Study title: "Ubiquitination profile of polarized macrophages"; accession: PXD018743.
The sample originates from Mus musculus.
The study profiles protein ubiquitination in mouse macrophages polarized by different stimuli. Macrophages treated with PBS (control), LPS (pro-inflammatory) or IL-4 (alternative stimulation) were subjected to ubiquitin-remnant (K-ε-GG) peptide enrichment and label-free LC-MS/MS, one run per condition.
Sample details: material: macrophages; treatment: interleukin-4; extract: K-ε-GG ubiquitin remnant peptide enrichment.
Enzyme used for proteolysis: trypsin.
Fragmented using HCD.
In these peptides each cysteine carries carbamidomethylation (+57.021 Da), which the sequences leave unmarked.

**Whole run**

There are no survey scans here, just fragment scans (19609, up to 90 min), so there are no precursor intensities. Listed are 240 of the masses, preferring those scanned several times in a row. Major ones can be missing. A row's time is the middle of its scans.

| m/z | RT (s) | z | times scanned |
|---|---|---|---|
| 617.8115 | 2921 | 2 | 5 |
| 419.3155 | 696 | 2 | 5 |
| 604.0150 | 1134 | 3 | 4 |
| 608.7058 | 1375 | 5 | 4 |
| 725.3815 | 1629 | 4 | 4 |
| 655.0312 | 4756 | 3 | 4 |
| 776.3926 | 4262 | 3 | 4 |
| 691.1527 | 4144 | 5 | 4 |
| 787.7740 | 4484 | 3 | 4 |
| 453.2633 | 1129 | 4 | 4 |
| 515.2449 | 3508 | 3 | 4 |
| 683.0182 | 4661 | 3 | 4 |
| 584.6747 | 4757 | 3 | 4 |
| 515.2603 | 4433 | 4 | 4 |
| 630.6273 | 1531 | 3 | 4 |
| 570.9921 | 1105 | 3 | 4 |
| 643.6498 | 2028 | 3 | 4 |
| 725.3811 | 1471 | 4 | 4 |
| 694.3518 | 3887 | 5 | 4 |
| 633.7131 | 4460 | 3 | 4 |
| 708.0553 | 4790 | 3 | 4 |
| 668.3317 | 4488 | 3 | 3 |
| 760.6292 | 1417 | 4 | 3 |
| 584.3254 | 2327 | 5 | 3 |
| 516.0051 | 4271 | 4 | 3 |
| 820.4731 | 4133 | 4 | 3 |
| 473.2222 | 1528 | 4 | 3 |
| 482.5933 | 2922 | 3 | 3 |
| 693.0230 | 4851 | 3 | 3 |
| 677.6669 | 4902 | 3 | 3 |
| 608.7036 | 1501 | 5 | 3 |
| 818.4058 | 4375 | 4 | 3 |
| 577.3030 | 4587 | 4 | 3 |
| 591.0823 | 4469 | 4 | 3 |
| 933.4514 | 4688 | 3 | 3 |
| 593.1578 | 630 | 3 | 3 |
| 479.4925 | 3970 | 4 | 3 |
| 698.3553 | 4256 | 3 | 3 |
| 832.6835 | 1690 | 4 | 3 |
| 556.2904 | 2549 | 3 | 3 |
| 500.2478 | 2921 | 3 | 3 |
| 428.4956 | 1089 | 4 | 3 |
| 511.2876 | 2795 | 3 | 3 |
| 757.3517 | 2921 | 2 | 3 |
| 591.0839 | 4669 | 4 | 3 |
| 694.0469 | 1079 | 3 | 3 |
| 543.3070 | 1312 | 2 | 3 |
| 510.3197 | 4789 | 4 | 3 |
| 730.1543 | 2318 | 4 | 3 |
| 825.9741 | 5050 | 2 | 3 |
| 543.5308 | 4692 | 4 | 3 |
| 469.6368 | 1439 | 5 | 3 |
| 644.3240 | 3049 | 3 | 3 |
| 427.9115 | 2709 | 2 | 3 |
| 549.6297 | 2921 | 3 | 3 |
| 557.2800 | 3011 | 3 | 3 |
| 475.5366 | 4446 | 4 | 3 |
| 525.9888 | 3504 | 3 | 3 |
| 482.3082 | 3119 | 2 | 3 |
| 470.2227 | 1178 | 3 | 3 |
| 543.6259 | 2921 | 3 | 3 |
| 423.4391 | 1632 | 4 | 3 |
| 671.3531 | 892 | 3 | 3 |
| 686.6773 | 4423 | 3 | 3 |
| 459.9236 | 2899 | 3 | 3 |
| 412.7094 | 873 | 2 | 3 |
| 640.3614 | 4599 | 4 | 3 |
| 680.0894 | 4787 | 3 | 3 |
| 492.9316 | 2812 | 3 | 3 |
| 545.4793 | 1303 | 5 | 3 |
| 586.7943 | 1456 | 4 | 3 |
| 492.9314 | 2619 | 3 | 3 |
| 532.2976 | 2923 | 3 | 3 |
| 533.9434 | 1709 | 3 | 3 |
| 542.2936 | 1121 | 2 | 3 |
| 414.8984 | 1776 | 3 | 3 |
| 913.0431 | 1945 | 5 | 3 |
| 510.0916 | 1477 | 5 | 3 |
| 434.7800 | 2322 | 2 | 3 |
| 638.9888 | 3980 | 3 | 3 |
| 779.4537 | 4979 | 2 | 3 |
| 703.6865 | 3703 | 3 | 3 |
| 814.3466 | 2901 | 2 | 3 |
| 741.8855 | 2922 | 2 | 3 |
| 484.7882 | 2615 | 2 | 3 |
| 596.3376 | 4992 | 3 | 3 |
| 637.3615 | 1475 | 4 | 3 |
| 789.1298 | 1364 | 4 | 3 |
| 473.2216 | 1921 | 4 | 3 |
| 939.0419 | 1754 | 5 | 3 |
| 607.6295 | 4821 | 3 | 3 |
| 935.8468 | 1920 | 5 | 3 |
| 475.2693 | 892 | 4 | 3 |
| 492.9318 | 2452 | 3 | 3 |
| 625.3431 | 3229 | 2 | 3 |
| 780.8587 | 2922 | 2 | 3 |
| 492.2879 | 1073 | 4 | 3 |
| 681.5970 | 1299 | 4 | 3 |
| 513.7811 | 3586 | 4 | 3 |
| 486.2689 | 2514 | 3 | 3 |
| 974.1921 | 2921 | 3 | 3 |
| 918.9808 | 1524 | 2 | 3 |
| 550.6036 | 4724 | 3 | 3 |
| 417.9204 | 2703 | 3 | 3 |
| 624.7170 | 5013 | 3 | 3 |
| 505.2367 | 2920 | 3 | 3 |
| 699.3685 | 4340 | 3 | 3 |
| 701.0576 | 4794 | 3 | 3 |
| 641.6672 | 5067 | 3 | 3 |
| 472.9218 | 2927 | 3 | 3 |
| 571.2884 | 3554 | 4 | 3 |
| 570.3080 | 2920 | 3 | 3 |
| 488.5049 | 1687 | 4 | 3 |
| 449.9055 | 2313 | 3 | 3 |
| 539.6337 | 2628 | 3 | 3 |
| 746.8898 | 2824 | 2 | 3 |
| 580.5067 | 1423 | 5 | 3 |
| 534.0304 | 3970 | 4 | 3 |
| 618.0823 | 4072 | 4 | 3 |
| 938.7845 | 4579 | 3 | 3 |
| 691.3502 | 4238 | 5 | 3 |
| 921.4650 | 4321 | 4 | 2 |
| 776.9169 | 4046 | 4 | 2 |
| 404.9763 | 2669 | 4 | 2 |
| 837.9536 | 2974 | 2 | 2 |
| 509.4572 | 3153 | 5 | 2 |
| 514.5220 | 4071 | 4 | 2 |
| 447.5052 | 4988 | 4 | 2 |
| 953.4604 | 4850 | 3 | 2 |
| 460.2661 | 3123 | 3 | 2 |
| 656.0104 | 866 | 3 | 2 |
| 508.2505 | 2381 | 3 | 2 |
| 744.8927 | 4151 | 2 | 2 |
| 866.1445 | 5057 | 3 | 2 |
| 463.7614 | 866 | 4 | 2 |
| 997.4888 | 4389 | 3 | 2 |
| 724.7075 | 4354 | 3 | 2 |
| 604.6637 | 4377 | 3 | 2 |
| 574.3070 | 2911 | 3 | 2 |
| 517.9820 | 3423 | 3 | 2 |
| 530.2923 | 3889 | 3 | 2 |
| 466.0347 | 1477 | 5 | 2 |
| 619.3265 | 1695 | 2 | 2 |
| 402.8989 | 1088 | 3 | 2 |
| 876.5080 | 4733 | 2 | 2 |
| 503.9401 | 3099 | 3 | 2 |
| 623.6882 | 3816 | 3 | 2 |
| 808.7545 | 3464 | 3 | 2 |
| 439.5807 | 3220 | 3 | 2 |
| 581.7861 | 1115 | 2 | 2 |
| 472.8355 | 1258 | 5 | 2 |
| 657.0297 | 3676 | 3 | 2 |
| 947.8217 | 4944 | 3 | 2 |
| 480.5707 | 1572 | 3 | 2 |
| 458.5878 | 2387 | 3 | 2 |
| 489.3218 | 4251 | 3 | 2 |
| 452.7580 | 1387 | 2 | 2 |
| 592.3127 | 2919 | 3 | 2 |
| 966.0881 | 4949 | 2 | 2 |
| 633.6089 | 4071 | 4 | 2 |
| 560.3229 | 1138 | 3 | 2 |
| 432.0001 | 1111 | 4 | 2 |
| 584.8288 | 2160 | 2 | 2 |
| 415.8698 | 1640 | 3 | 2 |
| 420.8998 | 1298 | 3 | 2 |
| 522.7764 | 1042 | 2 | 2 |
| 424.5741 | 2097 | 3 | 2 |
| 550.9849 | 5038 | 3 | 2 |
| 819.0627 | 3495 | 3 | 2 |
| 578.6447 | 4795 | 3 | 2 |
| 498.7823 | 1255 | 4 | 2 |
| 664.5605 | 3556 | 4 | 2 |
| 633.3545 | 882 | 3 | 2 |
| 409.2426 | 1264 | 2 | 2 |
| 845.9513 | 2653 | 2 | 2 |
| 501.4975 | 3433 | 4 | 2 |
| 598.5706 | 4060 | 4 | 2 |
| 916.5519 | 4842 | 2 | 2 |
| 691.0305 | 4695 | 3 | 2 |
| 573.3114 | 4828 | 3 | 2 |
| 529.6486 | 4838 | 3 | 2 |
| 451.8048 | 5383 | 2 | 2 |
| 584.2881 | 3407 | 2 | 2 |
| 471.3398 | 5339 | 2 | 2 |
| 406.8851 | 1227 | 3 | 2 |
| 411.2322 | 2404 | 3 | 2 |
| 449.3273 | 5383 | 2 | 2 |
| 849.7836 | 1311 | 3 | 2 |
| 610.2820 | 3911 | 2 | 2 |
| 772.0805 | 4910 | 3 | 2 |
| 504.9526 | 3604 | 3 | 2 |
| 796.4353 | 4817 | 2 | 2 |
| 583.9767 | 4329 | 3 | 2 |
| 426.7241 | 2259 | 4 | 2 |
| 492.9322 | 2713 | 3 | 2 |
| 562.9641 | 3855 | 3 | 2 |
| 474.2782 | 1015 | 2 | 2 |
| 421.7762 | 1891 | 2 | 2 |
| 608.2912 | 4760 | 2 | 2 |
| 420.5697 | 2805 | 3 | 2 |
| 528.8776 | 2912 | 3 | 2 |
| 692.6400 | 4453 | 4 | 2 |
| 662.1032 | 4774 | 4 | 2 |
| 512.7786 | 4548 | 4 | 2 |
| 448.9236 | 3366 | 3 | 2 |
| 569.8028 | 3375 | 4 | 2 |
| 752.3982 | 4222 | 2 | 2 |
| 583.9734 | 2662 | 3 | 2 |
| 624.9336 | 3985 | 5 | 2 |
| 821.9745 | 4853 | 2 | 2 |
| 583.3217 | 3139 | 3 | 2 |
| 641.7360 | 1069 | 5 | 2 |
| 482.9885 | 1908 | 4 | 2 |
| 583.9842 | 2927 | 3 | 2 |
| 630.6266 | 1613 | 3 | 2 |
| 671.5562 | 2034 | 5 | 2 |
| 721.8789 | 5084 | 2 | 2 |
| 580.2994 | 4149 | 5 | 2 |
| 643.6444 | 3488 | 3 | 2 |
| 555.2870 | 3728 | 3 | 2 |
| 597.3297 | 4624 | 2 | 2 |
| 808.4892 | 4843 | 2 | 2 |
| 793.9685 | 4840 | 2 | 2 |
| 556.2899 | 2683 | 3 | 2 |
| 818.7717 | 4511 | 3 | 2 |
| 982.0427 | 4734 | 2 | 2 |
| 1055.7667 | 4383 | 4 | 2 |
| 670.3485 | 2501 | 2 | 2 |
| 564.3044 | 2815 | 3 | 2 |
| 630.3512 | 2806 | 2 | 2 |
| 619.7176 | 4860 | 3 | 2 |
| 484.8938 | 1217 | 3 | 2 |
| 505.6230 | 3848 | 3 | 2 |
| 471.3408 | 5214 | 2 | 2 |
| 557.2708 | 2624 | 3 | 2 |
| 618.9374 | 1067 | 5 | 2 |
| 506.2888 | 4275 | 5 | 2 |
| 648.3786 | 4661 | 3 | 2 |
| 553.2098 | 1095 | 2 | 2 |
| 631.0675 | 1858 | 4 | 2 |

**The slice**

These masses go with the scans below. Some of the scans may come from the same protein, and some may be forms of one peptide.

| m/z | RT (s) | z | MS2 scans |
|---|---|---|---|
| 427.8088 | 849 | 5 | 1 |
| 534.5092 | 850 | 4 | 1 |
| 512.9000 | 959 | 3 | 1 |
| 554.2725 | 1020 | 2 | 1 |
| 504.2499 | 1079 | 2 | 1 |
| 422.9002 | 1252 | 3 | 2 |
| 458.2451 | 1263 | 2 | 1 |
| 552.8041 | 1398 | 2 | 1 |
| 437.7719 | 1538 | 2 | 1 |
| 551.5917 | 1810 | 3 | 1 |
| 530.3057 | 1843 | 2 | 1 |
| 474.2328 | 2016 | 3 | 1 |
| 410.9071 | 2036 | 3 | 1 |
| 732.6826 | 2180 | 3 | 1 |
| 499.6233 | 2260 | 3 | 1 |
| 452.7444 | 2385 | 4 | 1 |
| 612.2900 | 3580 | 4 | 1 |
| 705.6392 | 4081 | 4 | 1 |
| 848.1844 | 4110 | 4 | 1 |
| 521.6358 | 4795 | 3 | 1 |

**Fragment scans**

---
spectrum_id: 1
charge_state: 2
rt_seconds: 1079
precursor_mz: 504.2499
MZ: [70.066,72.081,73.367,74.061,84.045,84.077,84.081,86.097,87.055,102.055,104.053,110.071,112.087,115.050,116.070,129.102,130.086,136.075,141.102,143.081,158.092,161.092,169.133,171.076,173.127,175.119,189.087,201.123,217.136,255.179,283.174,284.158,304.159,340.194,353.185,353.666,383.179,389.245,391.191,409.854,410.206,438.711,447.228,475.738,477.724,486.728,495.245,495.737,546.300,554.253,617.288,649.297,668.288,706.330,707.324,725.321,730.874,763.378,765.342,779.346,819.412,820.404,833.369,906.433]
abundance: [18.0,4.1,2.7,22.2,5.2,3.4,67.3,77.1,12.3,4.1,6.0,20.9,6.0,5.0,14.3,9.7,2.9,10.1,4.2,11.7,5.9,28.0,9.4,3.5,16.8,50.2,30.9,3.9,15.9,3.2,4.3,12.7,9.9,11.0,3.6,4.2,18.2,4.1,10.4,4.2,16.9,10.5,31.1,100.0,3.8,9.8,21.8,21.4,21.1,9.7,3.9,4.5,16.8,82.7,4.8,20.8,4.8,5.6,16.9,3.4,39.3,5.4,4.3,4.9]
Fragment ions: 175.119 y1, 304.159 y2, 546.300 y3, 706.330 y4, 353.666 y4(2+), 819.412 y5, 410.206 y5(2+), 906.433 y6, 189.087 b2, 833.369 b6, 158.092 y1-17, 171.076 b2-18, 284.158 b3-18, 74.061 a1, 161.092 a2, 495.245 precursor-18(2+), 495.737 precursor-17(2+), 173.127 int(SI-28), 201.123 int(SI), 84.045 E-18 immonium, 86.097 L/I immonium, 102.055 E immonium, 112.087 R-17 immonium
Assignment: TSICK[GG]ER, probability 99%
From: Dual E2 ubiquitin-conjugating enzyme/E3 ubiquitin-protein ligase BIRC6 (Birc6, O88738)

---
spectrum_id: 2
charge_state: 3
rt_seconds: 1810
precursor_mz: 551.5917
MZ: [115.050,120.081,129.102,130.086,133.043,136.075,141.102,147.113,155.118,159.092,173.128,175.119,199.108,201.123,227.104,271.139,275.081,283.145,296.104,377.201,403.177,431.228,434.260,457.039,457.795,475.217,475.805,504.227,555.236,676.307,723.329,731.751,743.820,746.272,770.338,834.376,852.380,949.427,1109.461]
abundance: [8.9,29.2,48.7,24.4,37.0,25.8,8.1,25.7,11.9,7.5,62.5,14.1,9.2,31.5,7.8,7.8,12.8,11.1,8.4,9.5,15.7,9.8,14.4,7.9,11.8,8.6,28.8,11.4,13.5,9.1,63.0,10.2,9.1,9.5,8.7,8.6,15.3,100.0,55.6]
Fragment ions: 147.113 y1, 434.260 y4, 723.329 y6, 852.380 y7, 949.427 y8, 475.217 y8(2+), 1109.461 y9, 555.236 y9(2+), 676.307 y10(2+), 770.338 y12(2+), 201.123 b2, 129.102 y1-18, 130.086 y1-17, 834.376 y7-18, 173.128 a2, 199.108 int(PE-28), 227.104 int(PE), 403.177 int(K[GG]C), 133.043 C(cam) immonium
Assignment: LSTK[GG]CPECESSLK, probability 99%
From: Tetratricopeptide repeat protein 17 (Ttc17, E9PVB5)

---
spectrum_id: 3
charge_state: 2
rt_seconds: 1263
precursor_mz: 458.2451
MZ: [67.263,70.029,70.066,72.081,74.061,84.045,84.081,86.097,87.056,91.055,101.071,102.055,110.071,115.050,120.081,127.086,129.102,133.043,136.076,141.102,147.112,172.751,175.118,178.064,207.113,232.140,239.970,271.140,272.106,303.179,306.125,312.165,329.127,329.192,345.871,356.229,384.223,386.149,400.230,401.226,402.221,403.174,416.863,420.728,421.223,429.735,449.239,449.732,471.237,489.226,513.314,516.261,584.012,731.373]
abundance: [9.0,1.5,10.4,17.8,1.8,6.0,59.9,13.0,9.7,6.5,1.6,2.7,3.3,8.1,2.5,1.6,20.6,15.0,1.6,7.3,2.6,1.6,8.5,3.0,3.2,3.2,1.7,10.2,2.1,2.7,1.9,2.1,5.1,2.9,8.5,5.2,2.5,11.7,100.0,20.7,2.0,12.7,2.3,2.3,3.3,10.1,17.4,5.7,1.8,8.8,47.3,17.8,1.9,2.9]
Fragment ions: 175.118 y1, 232.140 y2, 303.179 y3, 400.230 y4, 513.314 y5, 403.174 b2, 516.261 b3, 386.149 b2-17, 133.043 a1, 449.239 precursor-18(2+), 449.732 precursor-17(2+), 356.229 int(K[GG]I), 70.066 P immonium, 86.097 L/I immonium
Assignment: CK[GG]IPAGR, probability 99%
From: Ankyrin repeat domain-containing protein 54 (Ankrd54, Q91WK7)

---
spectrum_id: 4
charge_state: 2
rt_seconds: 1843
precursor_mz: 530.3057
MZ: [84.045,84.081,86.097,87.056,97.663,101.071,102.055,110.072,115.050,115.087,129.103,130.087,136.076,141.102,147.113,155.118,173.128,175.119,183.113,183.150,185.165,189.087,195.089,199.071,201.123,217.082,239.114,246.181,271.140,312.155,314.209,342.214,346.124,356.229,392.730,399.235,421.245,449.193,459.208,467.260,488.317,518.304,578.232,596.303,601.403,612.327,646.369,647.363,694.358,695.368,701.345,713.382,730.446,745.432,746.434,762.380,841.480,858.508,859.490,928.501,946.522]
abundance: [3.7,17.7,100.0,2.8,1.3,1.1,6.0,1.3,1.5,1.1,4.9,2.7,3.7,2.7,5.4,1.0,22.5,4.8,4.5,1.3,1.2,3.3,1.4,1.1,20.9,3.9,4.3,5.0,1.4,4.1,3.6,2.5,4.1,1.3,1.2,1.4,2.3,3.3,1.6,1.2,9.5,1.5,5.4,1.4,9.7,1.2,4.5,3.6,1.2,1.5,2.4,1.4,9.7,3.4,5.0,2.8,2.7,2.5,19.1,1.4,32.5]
Fragment ions: 147.113 y1, 246.181 y2, 488.317 y3, 601.403 y4, 730.446 y5, 859.490 y6, 946.522 y7, 201.123 b2, 459.208 b4, 129.103 y1-18, 130.087 y1-17, 841.480 y6-18, 421.245 y6-18(2+), 928.501 y7-18, 183.113 b2-18, 312.155 b3-18, 173.128 a2, 189.087 int(SE-28), 199.071 int(SE-18), 217.082 int(SE), 342.214 int(K[GG]V), 346.124 int(SEE), 356.229 int(LK[GG]), 84.045 E-18 immonium, 84.081 K-17 immonium, 86.097 L/I immonium, 102.055 E immonium
Assignment: ISEELK[GG]VK, probability 99%
From: Active breakpoint cluster region-related protein (Abr, Q5SSL4)

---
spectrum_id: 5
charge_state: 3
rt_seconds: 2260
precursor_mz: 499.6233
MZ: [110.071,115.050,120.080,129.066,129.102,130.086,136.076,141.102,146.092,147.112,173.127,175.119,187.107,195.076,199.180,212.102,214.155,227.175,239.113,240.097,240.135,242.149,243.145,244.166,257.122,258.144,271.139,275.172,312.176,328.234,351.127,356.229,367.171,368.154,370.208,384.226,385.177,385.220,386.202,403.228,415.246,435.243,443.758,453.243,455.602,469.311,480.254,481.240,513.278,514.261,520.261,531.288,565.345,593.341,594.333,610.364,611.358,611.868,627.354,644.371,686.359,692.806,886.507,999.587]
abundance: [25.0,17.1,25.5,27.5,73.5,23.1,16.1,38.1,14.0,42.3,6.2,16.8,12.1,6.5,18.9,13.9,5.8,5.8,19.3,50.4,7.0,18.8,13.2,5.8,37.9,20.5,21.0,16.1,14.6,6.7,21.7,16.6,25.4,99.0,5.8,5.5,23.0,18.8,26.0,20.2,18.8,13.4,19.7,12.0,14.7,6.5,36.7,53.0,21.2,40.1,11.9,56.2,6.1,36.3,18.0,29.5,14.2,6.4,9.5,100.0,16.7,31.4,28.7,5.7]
Fragment ions: 147.112 y1, 275.172 y2, 403.228 y3, 531.288 y4, 644.371 y5, 886.507 y6, 443.758 y6(2+), 999.587 y7, 257.122 b2, 385.177 b3, 129.102 y1-18, 130.086 y1-17, 258.144 y2-17, 385.220 y3-18, 386.202 y3-17, 513.278 y4-18, 514.261 y4-17, 435.243 y6-17(2+), 239.113 b2-18, 240.097 b2-17, 367.171 b3-18, 368.154 b3-17, 480.254 b4-18, 481.240 b4-17, 593.341 b5-18, 199.180 int(LL-28), 214.155 int(QL-28), 227.175 int(LL), 242.149 int(QL), 328.234 int(LK[GG]-28), 356.229 int(LK[GG]), 370.208 int(QQL), 469.311 int(LLK[GG])
Assignment: QQQLLK[GG]LQQQK, probability 99%
From: Dual E2 ubiquitin-conjugating enzyme/E3 ubiquitin-protein ligase BIRC6 (Birc6, O88738)

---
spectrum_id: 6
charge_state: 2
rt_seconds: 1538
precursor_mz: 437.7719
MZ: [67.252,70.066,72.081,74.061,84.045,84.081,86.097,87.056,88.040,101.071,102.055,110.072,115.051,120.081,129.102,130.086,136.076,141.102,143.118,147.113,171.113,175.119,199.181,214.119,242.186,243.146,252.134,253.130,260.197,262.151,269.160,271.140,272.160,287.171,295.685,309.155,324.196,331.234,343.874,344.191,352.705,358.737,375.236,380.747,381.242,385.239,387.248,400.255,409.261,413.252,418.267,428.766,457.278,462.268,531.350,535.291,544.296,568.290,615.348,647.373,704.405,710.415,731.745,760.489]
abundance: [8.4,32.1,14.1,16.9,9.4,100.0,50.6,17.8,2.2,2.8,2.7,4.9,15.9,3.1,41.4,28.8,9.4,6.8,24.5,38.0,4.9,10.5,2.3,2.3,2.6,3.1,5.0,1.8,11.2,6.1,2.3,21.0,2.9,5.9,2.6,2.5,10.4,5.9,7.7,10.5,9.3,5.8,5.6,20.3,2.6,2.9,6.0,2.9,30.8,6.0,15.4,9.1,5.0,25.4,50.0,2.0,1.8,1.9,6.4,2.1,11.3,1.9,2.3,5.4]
Fragment ions: 147.113 y1, 260.197 y2, 331.234 y3, 418.267 y4, 531.350 y5, 387.248 y6(2+), 344.191 b2, 457.278 b3, 615.348 b5, 129.102 y1-18, 130.086 y1-17, 242.186 y2-18, 400.255 y4-18, 710.415 b6-18, 74.061 a1, 428.766 precursor-18(2+), 272.160 int(ISA), 84.081 K-17 immonium, 86.097 L/I immonium
Assignment: TK[GG]ISALK, probability 99%
From: Active breakpoint cluster region-related protein (Abr, Q5SSL4)

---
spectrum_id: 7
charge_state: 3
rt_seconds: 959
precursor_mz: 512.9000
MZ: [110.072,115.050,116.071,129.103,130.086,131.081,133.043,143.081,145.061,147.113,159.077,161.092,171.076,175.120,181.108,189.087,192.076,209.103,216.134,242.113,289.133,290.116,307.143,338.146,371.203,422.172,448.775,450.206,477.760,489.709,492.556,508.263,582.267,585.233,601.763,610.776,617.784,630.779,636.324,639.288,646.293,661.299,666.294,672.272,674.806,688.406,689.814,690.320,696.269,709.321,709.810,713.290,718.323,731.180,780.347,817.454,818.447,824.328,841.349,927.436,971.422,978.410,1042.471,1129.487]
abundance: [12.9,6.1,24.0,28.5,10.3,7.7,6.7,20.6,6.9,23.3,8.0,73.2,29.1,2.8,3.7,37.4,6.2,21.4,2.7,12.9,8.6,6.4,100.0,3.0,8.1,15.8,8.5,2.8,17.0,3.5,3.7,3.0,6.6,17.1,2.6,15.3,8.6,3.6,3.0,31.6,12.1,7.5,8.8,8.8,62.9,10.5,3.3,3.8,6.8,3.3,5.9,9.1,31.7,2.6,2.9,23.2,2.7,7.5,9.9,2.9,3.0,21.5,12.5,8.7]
Fragment ions: 147.113 y1, 307.143 y2, 422.172 y3, 585.233 y4, 713.290 y5, 841.349 y6, 978.410 y7, 489.709 y7(2+), 610.776 y8(2+), 639.288 y9(2+), 674.806 y10(2+), 450.206 y10(3+), 718.323 y11(2+), 189.087 b2, 129.103 y1-18, 130.086 y1-17, 289.133 y2-18, 290.116 y2-17, 696.269 y5-17, 824.328 y6-17, 630.779 y9-17(2+), 666.294 y10-17(2+), 709.321 y11-18(2+), 709.810 y11-17(2+), 171.076 b2-18, 242.113 b3-18, 161.092 a2, 131.081 int(SA-28), 159.077 int(SA), 371.203 int(AGK[GG]), 508.263 int(K[GG]HQ), 636.324 int(K[GG]HQQ), 110.072 H immonium, 133.043 C(cam) immonium
Assignment: TSAGK[GG]HQQYDCK, probability 99%
From: Active breakpoint cluster region-related protein (Abr, Q5SSL4)

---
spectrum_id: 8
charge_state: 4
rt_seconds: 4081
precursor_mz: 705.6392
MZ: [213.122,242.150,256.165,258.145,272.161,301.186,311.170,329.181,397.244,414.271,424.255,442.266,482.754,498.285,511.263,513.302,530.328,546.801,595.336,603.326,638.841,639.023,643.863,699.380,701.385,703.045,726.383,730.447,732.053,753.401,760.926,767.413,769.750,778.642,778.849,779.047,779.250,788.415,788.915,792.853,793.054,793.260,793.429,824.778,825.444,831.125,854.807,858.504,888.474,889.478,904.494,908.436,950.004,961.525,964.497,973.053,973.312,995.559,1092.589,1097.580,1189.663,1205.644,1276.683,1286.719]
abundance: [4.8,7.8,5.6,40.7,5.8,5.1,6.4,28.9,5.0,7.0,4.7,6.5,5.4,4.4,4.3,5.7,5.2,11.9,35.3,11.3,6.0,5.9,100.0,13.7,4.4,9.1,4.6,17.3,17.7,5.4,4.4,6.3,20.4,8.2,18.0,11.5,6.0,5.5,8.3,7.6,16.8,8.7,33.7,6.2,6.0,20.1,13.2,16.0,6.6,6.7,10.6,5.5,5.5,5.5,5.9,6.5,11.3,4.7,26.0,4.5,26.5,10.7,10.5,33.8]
Fragment ions: 530.328 y4, 730.447 y6, 858.504 y7, 995.559 y8, 498.285 y8(2+), 1189.663 y10, 595.336 y10(2+), 1286.719 y11, 643.863 y11(2+), 703.045 y18(3+), 1097.580 y19(2+), 732.053 y19(3+), 769.750 y20(3+), 793.429 y21(3+), 831.125 y22(3+), 854.807 y23(3+), 258.145 b3, 329.181 b4, 442.266 b5, 513.302 b6, 767.413 b15(2+), 726.383 b21(3+), 699.380 y12-17(2+), 311.170 b4-18, 424.255 b5-18, 301.186 a4, 414.271 a5, 701.385 precursor-17(4+), 242.150 int(LQ), 256.165 int(ALA), 272.161 int(AIS)
Assignment: SGLALAISHASHFLQPPPHQSIIIER, probability 99%
From: Dual E2 ubiquitin-conjugating enzyme/E3 ubiquitin-protein ligase BIRC6 (Birc6, O88738)

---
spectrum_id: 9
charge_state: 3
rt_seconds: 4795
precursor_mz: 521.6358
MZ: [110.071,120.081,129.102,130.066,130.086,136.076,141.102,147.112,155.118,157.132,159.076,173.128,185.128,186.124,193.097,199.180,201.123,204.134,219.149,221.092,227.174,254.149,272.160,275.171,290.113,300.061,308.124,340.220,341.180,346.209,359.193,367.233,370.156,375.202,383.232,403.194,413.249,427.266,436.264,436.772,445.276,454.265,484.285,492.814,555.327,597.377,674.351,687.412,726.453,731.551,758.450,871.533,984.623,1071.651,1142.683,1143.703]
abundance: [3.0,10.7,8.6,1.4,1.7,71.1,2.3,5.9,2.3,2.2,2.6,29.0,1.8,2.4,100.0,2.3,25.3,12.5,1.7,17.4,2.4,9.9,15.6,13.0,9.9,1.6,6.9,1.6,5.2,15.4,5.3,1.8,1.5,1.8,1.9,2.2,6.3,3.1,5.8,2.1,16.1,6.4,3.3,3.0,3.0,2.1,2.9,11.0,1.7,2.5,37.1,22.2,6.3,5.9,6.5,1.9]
Fragment ions: 147.112 y1, 204.134 y2, 275.171 y3, 346.209 y4, 445.276 y5, 687.412 y6, 758.450 y7, 871.533 y8, 984.623 y9, 492.814 y9(2+), 1071.651 y10, 1142.683 y11, 221.092 b2, 308.124 b3, 129.102 y1-18, 130.086 y1-17, 186.124 y2-18, 290.113 b3-18, 403.194 b4-18, 674.351 b7-18, 193.097 a2, 157.132 int(LA-28), 159.076 int(AS), 173.128 int(SL-28), 185.128 int(LA), 199.180 int(LL-28), 201.123 int(SL), 227.174 int(LL), 254.149 int(SLA-18), 272.160 int(SLA), 359.193 int(SLAS), 413.249 int(AK[GG]V), 427.266 int(LAK[GG]), 484.285 int(AK[GG]VA), 136.076 Y immonium
Assignment: GYSLASLLAK[GG]VAAGK, probability 99%
From: Dual E2 ubiquitin-conjugating enzyme/E3 ubiquitin-protein ligase BIRC6 (Birc6, O88738)

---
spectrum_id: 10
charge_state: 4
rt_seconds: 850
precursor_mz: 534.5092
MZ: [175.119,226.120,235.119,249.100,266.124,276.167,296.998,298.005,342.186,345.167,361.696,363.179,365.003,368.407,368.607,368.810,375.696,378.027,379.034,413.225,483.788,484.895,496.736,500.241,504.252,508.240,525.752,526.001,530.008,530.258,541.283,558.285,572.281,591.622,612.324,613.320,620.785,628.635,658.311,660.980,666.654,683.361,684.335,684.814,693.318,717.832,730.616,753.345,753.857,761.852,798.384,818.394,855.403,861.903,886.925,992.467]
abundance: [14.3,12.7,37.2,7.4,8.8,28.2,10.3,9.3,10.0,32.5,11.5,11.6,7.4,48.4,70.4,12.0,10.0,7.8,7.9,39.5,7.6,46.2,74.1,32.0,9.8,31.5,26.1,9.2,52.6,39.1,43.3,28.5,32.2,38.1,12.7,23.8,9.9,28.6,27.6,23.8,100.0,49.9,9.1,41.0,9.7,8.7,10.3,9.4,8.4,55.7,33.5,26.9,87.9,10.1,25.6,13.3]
Fragment ions: 175.119 y1, 276.167 y2, 413.225 y3, 541.283 y4, 612.324 y5, 683.361 y6, 342.186 y6(2+), 798.384 y7, 855.403 y8, 992.467 y9, 496.736 y9(2+), 693.318 y12(2+), 761.852 y13(2+), 508.240 y13(3+), 818.394 y14(2+), 886.925 y15(2+), 591.622 y15(3+), 666.654 y17(3+), 235.119 b2, 363.179 b3, 500.241 b4, 613.320 b5, 375.696 b6(2+), 572.281 b9(2+), 484.895 b12(3+), 861.903 b15(2+), 620.785 y11-17(2+), 684.814 y12-17(2+), 345.167 b3-18, 717.832 b12-18(2+), 753.345 b13-18(2+), 530.008 precursor-18(4+), 530.258 precursor-17(4+), 226.120 int(PQ), 266.124 int(QH)
Assignment: HPQHLHQQHHGDAAQHTR, probability 99%
From: Dual E2 ubiquitin-conjugating enzyme/E3 ubiquitin-protein ligase BIRC6 (Birc6, O88738)

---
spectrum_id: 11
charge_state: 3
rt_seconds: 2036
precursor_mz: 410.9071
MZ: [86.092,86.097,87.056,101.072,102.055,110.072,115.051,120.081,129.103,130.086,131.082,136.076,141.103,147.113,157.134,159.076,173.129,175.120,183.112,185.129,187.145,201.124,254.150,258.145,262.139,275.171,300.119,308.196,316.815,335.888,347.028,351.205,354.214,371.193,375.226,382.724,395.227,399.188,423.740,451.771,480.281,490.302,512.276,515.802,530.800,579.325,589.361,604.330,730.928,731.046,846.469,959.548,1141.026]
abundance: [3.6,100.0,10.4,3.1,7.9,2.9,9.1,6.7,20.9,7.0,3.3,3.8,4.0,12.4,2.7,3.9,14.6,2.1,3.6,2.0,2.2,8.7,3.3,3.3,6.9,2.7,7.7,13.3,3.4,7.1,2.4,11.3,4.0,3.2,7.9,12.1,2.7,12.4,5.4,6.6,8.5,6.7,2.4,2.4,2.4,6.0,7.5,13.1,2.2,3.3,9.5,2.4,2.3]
Fragment ions: 147.113 y1, 275.171 y2, 604.330 y5, 846.469 y6, 423.740 y6(2+), 959.548 y7, 480.281 y7(2+), 515.802 y8(2+), 201.124 b2, 129.103 y1-18, 130.086 y1-17, 258.145 y2-17, 183.112 b2-18, 254.150 b3-18, 173.129 a2, 131.082 int(SA-28), 157.134 int(AL-28), 159.076 int(SA), 185.129 int(AL), 371.193 int(EIQ), 86.097 L/I immonium, 101.072 Q immonium, 102.055 E immonium
Assignment: ISALK[GG]SEIQK, probability 99%
From: Active breakpoint cluster region-related protein (Abr, Q5SSL4)

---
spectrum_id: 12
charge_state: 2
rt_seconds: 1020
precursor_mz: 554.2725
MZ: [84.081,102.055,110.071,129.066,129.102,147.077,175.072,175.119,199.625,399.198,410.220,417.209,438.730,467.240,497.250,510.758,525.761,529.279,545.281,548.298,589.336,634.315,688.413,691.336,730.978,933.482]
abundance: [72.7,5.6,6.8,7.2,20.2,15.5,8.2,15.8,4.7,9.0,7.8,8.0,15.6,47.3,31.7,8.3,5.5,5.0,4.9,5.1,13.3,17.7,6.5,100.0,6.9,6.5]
Fragment ions: 175.119 y1, 634.315 y6, 691.336 y7, 933.482 y8, 467.240 y8(2+), 510.758 y9(2+), 175.072 b2, 417.209 b3, 399.198 b3-18, 147.077 a2
Assignment: SSK[GG]GGSSLDR, probability 99%
From: Dual E2 ubiquitin-conjugating enzyme/E3 ubiquitin-protein ligase BIRC6 (Birc6, O88738)

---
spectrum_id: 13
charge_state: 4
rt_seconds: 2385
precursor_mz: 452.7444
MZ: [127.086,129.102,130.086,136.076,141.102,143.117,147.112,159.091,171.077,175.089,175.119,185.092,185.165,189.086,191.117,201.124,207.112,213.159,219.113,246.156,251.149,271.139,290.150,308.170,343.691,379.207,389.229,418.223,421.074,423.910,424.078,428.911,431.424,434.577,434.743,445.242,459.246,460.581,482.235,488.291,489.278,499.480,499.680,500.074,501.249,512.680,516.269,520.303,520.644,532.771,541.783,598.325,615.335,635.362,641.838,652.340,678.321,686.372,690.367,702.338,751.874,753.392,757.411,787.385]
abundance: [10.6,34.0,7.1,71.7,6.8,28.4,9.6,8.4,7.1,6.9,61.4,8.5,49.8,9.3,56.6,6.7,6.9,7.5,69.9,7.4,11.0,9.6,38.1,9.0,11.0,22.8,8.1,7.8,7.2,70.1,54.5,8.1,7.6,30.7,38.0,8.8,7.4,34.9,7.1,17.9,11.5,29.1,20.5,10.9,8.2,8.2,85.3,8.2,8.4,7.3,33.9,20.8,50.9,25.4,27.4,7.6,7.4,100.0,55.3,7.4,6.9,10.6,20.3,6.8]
Fragment ions: 175.119 y1, 652.340 y5, 753.392 y6, 541.783 y8(2+), 598.325 y9(2+), 641.838 y10(2+), 690.367 y11(2+), 460.581 y11(3+), 213.159 b2, 185.165 a2
Assignment: VITDPSLSK[GG]TDSFKR, probability 95%
From: Dual E2 ubiquitin-conjugating enzyme/E3 ubiquitin-protein ligase BIRC6 (Birc6, O88738)

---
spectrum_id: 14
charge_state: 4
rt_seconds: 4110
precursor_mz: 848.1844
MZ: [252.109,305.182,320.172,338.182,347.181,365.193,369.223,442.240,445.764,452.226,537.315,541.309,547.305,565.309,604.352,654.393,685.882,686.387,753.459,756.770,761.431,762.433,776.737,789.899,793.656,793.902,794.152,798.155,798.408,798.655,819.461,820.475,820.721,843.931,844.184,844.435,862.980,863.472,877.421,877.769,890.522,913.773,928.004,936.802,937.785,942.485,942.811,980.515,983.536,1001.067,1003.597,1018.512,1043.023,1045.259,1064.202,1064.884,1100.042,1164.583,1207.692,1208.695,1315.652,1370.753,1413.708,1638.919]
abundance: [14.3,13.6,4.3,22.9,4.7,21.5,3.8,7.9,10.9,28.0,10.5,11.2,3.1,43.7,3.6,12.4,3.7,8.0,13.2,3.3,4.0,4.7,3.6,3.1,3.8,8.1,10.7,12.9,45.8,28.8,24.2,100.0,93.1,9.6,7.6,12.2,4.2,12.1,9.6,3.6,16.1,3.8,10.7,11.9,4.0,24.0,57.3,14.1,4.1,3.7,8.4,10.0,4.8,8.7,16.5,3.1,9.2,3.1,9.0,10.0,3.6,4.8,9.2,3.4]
Fragment ions: 305.182 y3, 442.240 y4, 541.309 y5, 654.393 y6, 753.459 y7, 890.522 y8, 445.764 y8(2+), 1003.597 y9, 1207.692 y11, 604.352 y11(2+), 1370.753 y12, 685.882 y12(2+), 819.461 y15(2+), 862.980 y16(2+), 1100.042 y20(2+), 942.485 y26(3+), 798.155 y29(4+), 338.182 b3, 452.226 b4, 565.309 b5, 761.431 b7, 320.172 b3-18, 547.305 b5-18, 537.315 a5, 843.931 precursor-17(4+), 365.193 int(HNI), 798.408 y29(4+) M+1, 798.655 y29(4+) M+2, 844.184 precursor-17(4+) M+1, 844.435 precursor-17(4+) M+2, 1208.695 y11 M+1
Assignment: TVHNIPVTSNKDDDESPGLYGFLHVIVHSAK, probability 99%
From: Active breakpoint cluster region-related protein (Abr, Q5SSL4)

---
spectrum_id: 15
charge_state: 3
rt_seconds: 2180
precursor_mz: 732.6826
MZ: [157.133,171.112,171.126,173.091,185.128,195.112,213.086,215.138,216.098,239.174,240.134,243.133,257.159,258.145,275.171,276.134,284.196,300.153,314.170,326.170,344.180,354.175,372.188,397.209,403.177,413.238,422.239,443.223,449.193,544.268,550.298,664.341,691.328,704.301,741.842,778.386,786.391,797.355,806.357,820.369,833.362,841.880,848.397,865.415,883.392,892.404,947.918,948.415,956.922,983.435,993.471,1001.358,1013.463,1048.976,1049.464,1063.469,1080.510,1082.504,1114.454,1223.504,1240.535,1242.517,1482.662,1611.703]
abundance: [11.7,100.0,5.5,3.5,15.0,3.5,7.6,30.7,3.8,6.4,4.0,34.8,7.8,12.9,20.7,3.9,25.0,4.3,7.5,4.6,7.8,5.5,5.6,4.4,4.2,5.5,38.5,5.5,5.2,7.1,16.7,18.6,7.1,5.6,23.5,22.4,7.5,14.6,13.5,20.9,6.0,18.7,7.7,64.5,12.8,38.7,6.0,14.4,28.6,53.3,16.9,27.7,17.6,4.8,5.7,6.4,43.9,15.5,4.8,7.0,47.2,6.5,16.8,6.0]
Fragment ions: 275.171 y2, 422.239 y3, 550.298 y4, 664.341 y5, 778.386 y6, 865.415 y7, 993.471 y8, 1080.510 y9, 1240.535 y10, 1482.662 y11, 741.842 y11(2+), 1611.703 y12, 806.357 y12(2+), 841.880 y13(2+), 892.404 y14(2+), 956.922 y15(2+), 1013.463 y16(2+), 1048.976 y17(2+), 171.112 b2, 284.196 b3, 413.238 b4, 257.159 y2-18, 258.145 y2-17, 848.397 y7-17, 1063.469 y9-17, 1223.504 y10-17, 797.355 y12-18(2+), 833.362 y13-17(2+), 883.392 y14-18(2+), 947.918 y15-18(2+), 948.415 y15-17(2+), 157.133 int(AL-28), 173.091 int(TA), 185.128 int(AL), 215.138 int(LE-28), 216.098 int(SQ), 243.133 int(LE), 276.134 int(QF), 314.170 int(ALE), 326.170 int(LET-18), 344.180 int(LET), 354.175 int(EK[GG]-18), 372.188 int(EK[GG]), 403.177 int(K[GG]C), 443.223 int(AEK[GG]), 544.268 int(TAEK[GG])
Assignment: VALETAEK[GG]CSQSNNQFQK, probability 99%
From: Active breakpoint cluster region-related protein (Abr, Q5SSL4)

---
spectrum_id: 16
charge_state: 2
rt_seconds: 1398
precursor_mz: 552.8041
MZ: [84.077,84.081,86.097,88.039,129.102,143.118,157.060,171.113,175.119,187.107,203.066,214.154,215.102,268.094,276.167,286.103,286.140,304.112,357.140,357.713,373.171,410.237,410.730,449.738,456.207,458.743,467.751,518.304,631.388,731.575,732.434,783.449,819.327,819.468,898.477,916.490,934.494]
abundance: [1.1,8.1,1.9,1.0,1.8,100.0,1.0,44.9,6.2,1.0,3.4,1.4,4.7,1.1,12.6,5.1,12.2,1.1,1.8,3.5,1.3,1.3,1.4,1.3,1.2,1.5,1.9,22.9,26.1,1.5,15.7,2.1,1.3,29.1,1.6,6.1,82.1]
Fragment ions: 175.119 y1, 276.167 y2, 518.304 y3, 631.388 y4, 732.434 y5, 819.468 y6, 410.237 y6(2+), 934.494 y7, 467.751 y7(2+), 171.113 b2, 286.140 b3, 373.171 b4, 357.713 y5-18(2+), 916.490 y7-18, 458.743 y7-18(2+), 456.207 b5-18, 143.118 a2, 187.107 int(VD-28), 203.066 int(DS), 215.102 int(VD), 286.103 int(DST-18), 304.112 int(DST), 86.097 L/I immonium, 88.039 D immonium
Assignment: AVDSTLK[GG]TR, probability 99%
From: Dual E2 ubiquitin-conjugating enzyme/E3 ubiquitin-protein ligase BIRC6 (Birc6, O88738)

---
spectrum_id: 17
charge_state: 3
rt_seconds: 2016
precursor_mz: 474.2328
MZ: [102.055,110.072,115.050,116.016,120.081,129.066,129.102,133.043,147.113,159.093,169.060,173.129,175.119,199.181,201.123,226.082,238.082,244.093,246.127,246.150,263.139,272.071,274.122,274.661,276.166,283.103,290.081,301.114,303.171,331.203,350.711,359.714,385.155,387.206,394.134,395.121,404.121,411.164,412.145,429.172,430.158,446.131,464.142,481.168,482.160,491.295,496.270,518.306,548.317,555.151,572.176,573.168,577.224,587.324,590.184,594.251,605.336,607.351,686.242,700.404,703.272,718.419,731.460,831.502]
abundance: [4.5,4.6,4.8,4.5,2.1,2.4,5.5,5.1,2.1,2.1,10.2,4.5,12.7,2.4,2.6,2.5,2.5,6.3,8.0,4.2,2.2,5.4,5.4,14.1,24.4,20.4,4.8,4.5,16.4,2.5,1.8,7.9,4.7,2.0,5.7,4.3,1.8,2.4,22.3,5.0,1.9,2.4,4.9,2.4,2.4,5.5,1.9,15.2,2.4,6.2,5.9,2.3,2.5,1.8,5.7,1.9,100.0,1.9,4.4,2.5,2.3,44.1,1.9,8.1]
Fragment ions: 175.119 y1, 276.166 y2, 518.306 y3, 605.336 y4, 303.171 y4(2+), 718.419 y5, 359.714 y5(2+), 831.502 y6, 496.270 y7(2+), 301.114 b3, 430.158 b4, 590.184 b5, 703.272 b6, 587.324 y4-18, 700.404 y5-18, 350.711 y5-18(2+), 169.060 b2-18, 283.103 b3-18, 412.145 b4-18, 572.176 b5-18, 686.242 b6-17, 102.055 a1, 173.129 int(LS-28), 201.123 int(LS), 226.082 int(NE-18), 244.093 int(NE), 246.127 int(CL-28), 272.071 int(EC-18), 274.122 int(CL), 290.081 int(EC), 387.206 int(CLL), 404.121 int(NEC), 133.043 C(cam) immonium
Assignment: EGNECLLSK[GG]TR, probability 99%
From: Dual E2 ubiquitin-conjugating enzyme/E3 ubiquitin-protein ligase BIRC6 (Birc6, O88738)

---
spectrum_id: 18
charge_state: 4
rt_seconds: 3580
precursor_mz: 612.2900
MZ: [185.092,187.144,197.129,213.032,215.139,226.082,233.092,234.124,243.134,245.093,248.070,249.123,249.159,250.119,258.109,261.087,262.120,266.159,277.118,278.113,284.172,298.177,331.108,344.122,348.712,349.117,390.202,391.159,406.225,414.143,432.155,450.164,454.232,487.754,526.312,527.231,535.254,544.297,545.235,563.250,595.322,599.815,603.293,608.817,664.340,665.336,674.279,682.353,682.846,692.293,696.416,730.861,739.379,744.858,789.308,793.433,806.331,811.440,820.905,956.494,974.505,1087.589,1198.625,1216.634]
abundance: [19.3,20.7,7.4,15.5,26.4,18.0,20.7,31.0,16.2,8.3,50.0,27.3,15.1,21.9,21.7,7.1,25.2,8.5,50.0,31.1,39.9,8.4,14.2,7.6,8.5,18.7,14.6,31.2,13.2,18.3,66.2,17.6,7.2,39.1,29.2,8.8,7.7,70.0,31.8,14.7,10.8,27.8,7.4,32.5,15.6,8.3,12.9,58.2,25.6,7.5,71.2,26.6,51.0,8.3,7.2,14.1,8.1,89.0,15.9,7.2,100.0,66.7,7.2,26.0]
Fragment ions: 284.172 y2, 526.312 y3, 696.416 y5, 348.712 y5(2+), 811.440 y6, 406.225 y6(2+), 974.505 y7, 487.754 y7(2+), 1087.589 y8, 544.297 y8(2+), 1216.634 y9, 608.817 y9(2+), 682.353 y10(2+), 739.379 y11(2+), 820.905 y12(2+), 248.070 b2, 349.117 b3, 450.164 b4, 563.250 b5, 692.293 b6, 806.331 b7, 266.159 y2-18, 793.433 y6-18, 956.494 y7-18, 1198.625 y9-18, 599.815 y9-18(2+), 730.861 y11-17(2+), 331.108 b3-18, 432.155 b4-18, 545.235 b5-18, 674.279 b6-18, 789.308 b7-17, 535.254 a5, 187.144 int(TL-28), 197.129 int(TL-18), 215.139 int(TL), 234.124 int(NF-28), 243.134 int(LE), 249.123 int(FE-28), 250.119 int(NY-28), 262.120 int(NF), 277.118 int(FE), 278.113 int(NY), 390.202 int(FEL), 391.159 int(NFE)
Assignment: SCTTLENYNFELYDGLK[GG]HK, probability 99%
From: Neuropilin-2 (Nrp2, O35375)

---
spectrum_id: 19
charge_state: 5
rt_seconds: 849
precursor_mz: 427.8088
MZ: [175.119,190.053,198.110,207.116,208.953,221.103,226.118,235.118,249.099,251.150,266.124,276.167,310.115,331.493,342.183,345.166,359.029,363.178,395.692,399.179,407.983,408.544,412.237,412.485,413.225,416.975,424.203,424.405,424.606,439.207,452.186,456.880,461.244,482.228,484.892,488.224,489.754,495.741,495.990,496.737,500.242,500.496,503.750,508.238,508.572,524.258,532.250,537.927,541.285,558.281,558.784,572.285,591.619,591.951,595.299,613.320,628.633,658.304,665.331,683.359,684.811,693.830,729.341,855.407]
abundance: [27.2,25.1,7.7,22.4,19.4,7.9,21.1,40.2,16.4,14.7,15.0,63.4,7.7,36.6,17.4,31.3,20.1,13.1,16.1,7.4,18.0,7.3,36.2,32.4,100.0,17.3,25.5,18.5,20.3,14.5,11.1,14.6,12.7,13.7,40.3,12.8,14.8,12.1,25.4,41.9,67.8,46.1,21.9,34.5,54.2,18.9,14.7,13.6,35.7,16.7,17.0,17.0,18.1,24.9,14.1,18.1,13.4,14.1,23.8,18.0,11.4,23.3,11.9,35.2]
The same neutral mass as scan 10, at another charge and at about the same time. Shared peaks include scan 10's y3, y4, y6, y6(2+), y8, y9(2+), y13(3+) and y15(3+).
Fragment ions: 175.119 y1, 276.167 y2, 413.225 y3, 207.116 y3(2+), 541.285 y4, 683.359 y6, 342.183 y6(2+), 855.407 y8, 496.737 y9(2+), 331.493 y9(3+), 508.238 y13(3+), 591.619 y15(3+), 235.118 b2, 363.178 b3, 613.320 b5, 503.750 b8(2+), 572.285 b9(2+), 484.892 b12(3+), 508.572 b13(3+), 532.250 b14(3+), 198.110 y3-18(2+), 524.258 y4-17, 488.224 y9-17(2+), 684.811 y12-17(2+), 345.166 b3-18, 482.228 b4-18, 424.203 precursor-18(5+), 424.405 precursor-17(5+), 226.118 int(PQ), 251.150 int(HL), 266.124 int(QH), 310.115 int(HGD), 424.606 precursor-17(5+) M+1, 591.951 y15(3+) M+1
Assignment: HPQHLHQQHHGDAAQHTR, probability 99%
From: Dual E2 ubiquitin-conjugating enzyme/E3 ubiquitin-protein ligase BIRC6 (Birc6, O88738)

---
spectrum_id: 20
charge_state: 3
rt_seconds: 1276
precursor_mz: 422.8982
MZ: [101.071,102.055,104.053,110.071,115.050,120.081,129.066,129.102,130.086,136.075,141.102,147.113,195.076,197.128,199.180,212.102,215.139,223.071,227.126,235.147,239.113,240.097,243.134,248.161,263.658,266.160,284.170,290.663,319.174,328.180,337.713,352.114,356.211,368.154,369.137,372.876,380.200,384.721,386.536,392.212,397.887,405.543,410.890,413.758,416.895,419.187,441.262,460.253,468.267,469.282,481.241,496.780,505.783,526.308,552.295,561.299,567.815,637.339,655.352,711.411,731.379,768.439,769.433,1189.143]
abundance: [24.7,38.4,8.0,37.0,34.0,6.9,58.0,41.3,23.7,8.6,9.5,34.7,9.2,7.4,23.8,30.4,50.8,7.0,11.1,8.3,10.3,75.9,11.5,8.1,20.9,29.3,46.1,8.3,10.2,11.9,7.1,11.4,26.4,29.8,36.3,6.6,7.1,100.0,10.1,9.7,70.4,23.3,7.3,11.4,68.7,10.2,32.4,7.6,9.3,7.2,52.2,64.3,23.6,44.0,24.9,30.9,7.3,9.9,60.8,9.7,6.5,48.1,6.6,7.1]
Fragment ions: 147.113 y1, 284.170 y2, 526.308 y3, 263.658 y3(2+), 655.352 y4, 328.180 y4(2+), 768.439 y5, 384.721 y5(2+), 441.262 y6(2+), 505.783 y7(2+), 129.102 y1-18, 130.086 y1-17, 266.160 y2-18, 637.339 y4-18, 319.174 y4-18(2+), 496.780 y7-18(2+), 561.299 y8-17(2+), 239.113 b2-18, 240.097 b2-17, 368.154 b3-18, 369.137 b3-17, 481.241 b4-18, 101.071 a1, 416.895 precursor-18(3+), 215.139 int(EI-28), 243.134 int(EI), 380.200 int(K[GG]H), 102.055 E immonium, 110.071 H immonium
Assignment: QQEILEK[GG]HK, probability 99%
From: Tetratricopeptide repeat protein 17 (Ttc17, E9PVB5)

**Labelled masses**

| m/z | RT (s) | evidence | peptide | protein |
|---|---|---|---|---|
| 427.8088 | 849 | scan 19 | HPQHLHQQHHGDAAQHTR | Birc6 |
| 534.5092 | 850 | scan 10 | HPQHLHQQHHGDAAQHTR | Birc6 |
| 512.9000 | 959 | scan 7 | TSAGK[GG]HQQYDCK | Abr |
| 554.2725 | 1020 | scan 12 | SSK[GG]GGSSLDR | Birc6 |
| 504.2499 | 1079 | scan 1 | TSICK[GG]ER | Birc6 |
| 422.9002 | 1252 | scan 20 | QQEILEK[GG]HK | Ttc17 |
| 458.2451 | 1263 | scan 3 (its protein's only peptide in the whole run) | CK[GG]IPAGR | Ankrd54 (rests on one peptide) |
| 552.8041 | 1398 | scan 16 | AVDSTLK[GG]TR | Birc6 |
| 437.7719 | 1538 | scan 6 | TK[GG]ISALK | Abr |
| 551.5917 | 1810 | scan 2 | LSTK[GG]CPECESSLK | Ttc17 |
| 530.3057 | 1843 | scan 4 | ISEELK[GG]VK | Abr |
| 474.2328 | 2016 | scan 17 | EGNECLLSK[GG]TR | Birc6 |
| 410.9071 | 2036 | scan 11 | ISALK[GG]SEIQK | Abr |
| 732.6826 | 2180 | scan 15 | VALETAEK[GG]CSQSNNQFQK | Abr |
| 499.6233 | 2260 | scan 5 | QQQLLK[GG]LQQQK | Birc6 |
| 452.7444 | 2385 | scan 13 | VITDPSLSK[GG]TDSFKR | Birc6 |
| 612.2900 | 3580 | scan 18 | SCTTLENYNFELYDGLK[GG]HK | Nrp2 |
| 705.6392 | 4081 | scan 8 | SGLALAISHASHFLQPPPHQSIIIER | Birc6 |
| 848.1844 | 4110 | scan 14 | TVHNIPVTSNKDDDESPGLYGFLHVIVHSAK | Abr |
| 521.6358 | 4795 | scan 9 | GYSLASLLAK[GG]VAAGK | Birc6 |

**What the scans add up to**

- Scans 1, 5, 8, 9, 10, 12, 13, 16, 17 and 19: 9 peptides of Dual E2 ubiquitin-conjugating enzyme/E3 ubiquitin-protein ligase BIRC6 (Birc6, O88738). These scans cover residues 1062-1079, 1261-1275, 1314-1320, 1377-1387, 1647-1657, 1771-1796, 2239-2248, 3163-3171 and 4036-4050 of its 4882 residues.
- Scans 2 and 20: 2 peptides of Tetratricopeptide repeat protein 17 (Ttc17, E9PVB5). These scans cover residues 375-383 and 718-730 of its 1198 residues.
- Scans 4, 6, 7, 11, 14 and 15: 6 peptides of Active breakpoint cluster region-related protein (Abr, Q5SSL4). These scans cover residues 193-218, 336-347, 382-393 and 484-514 of its 859 residues.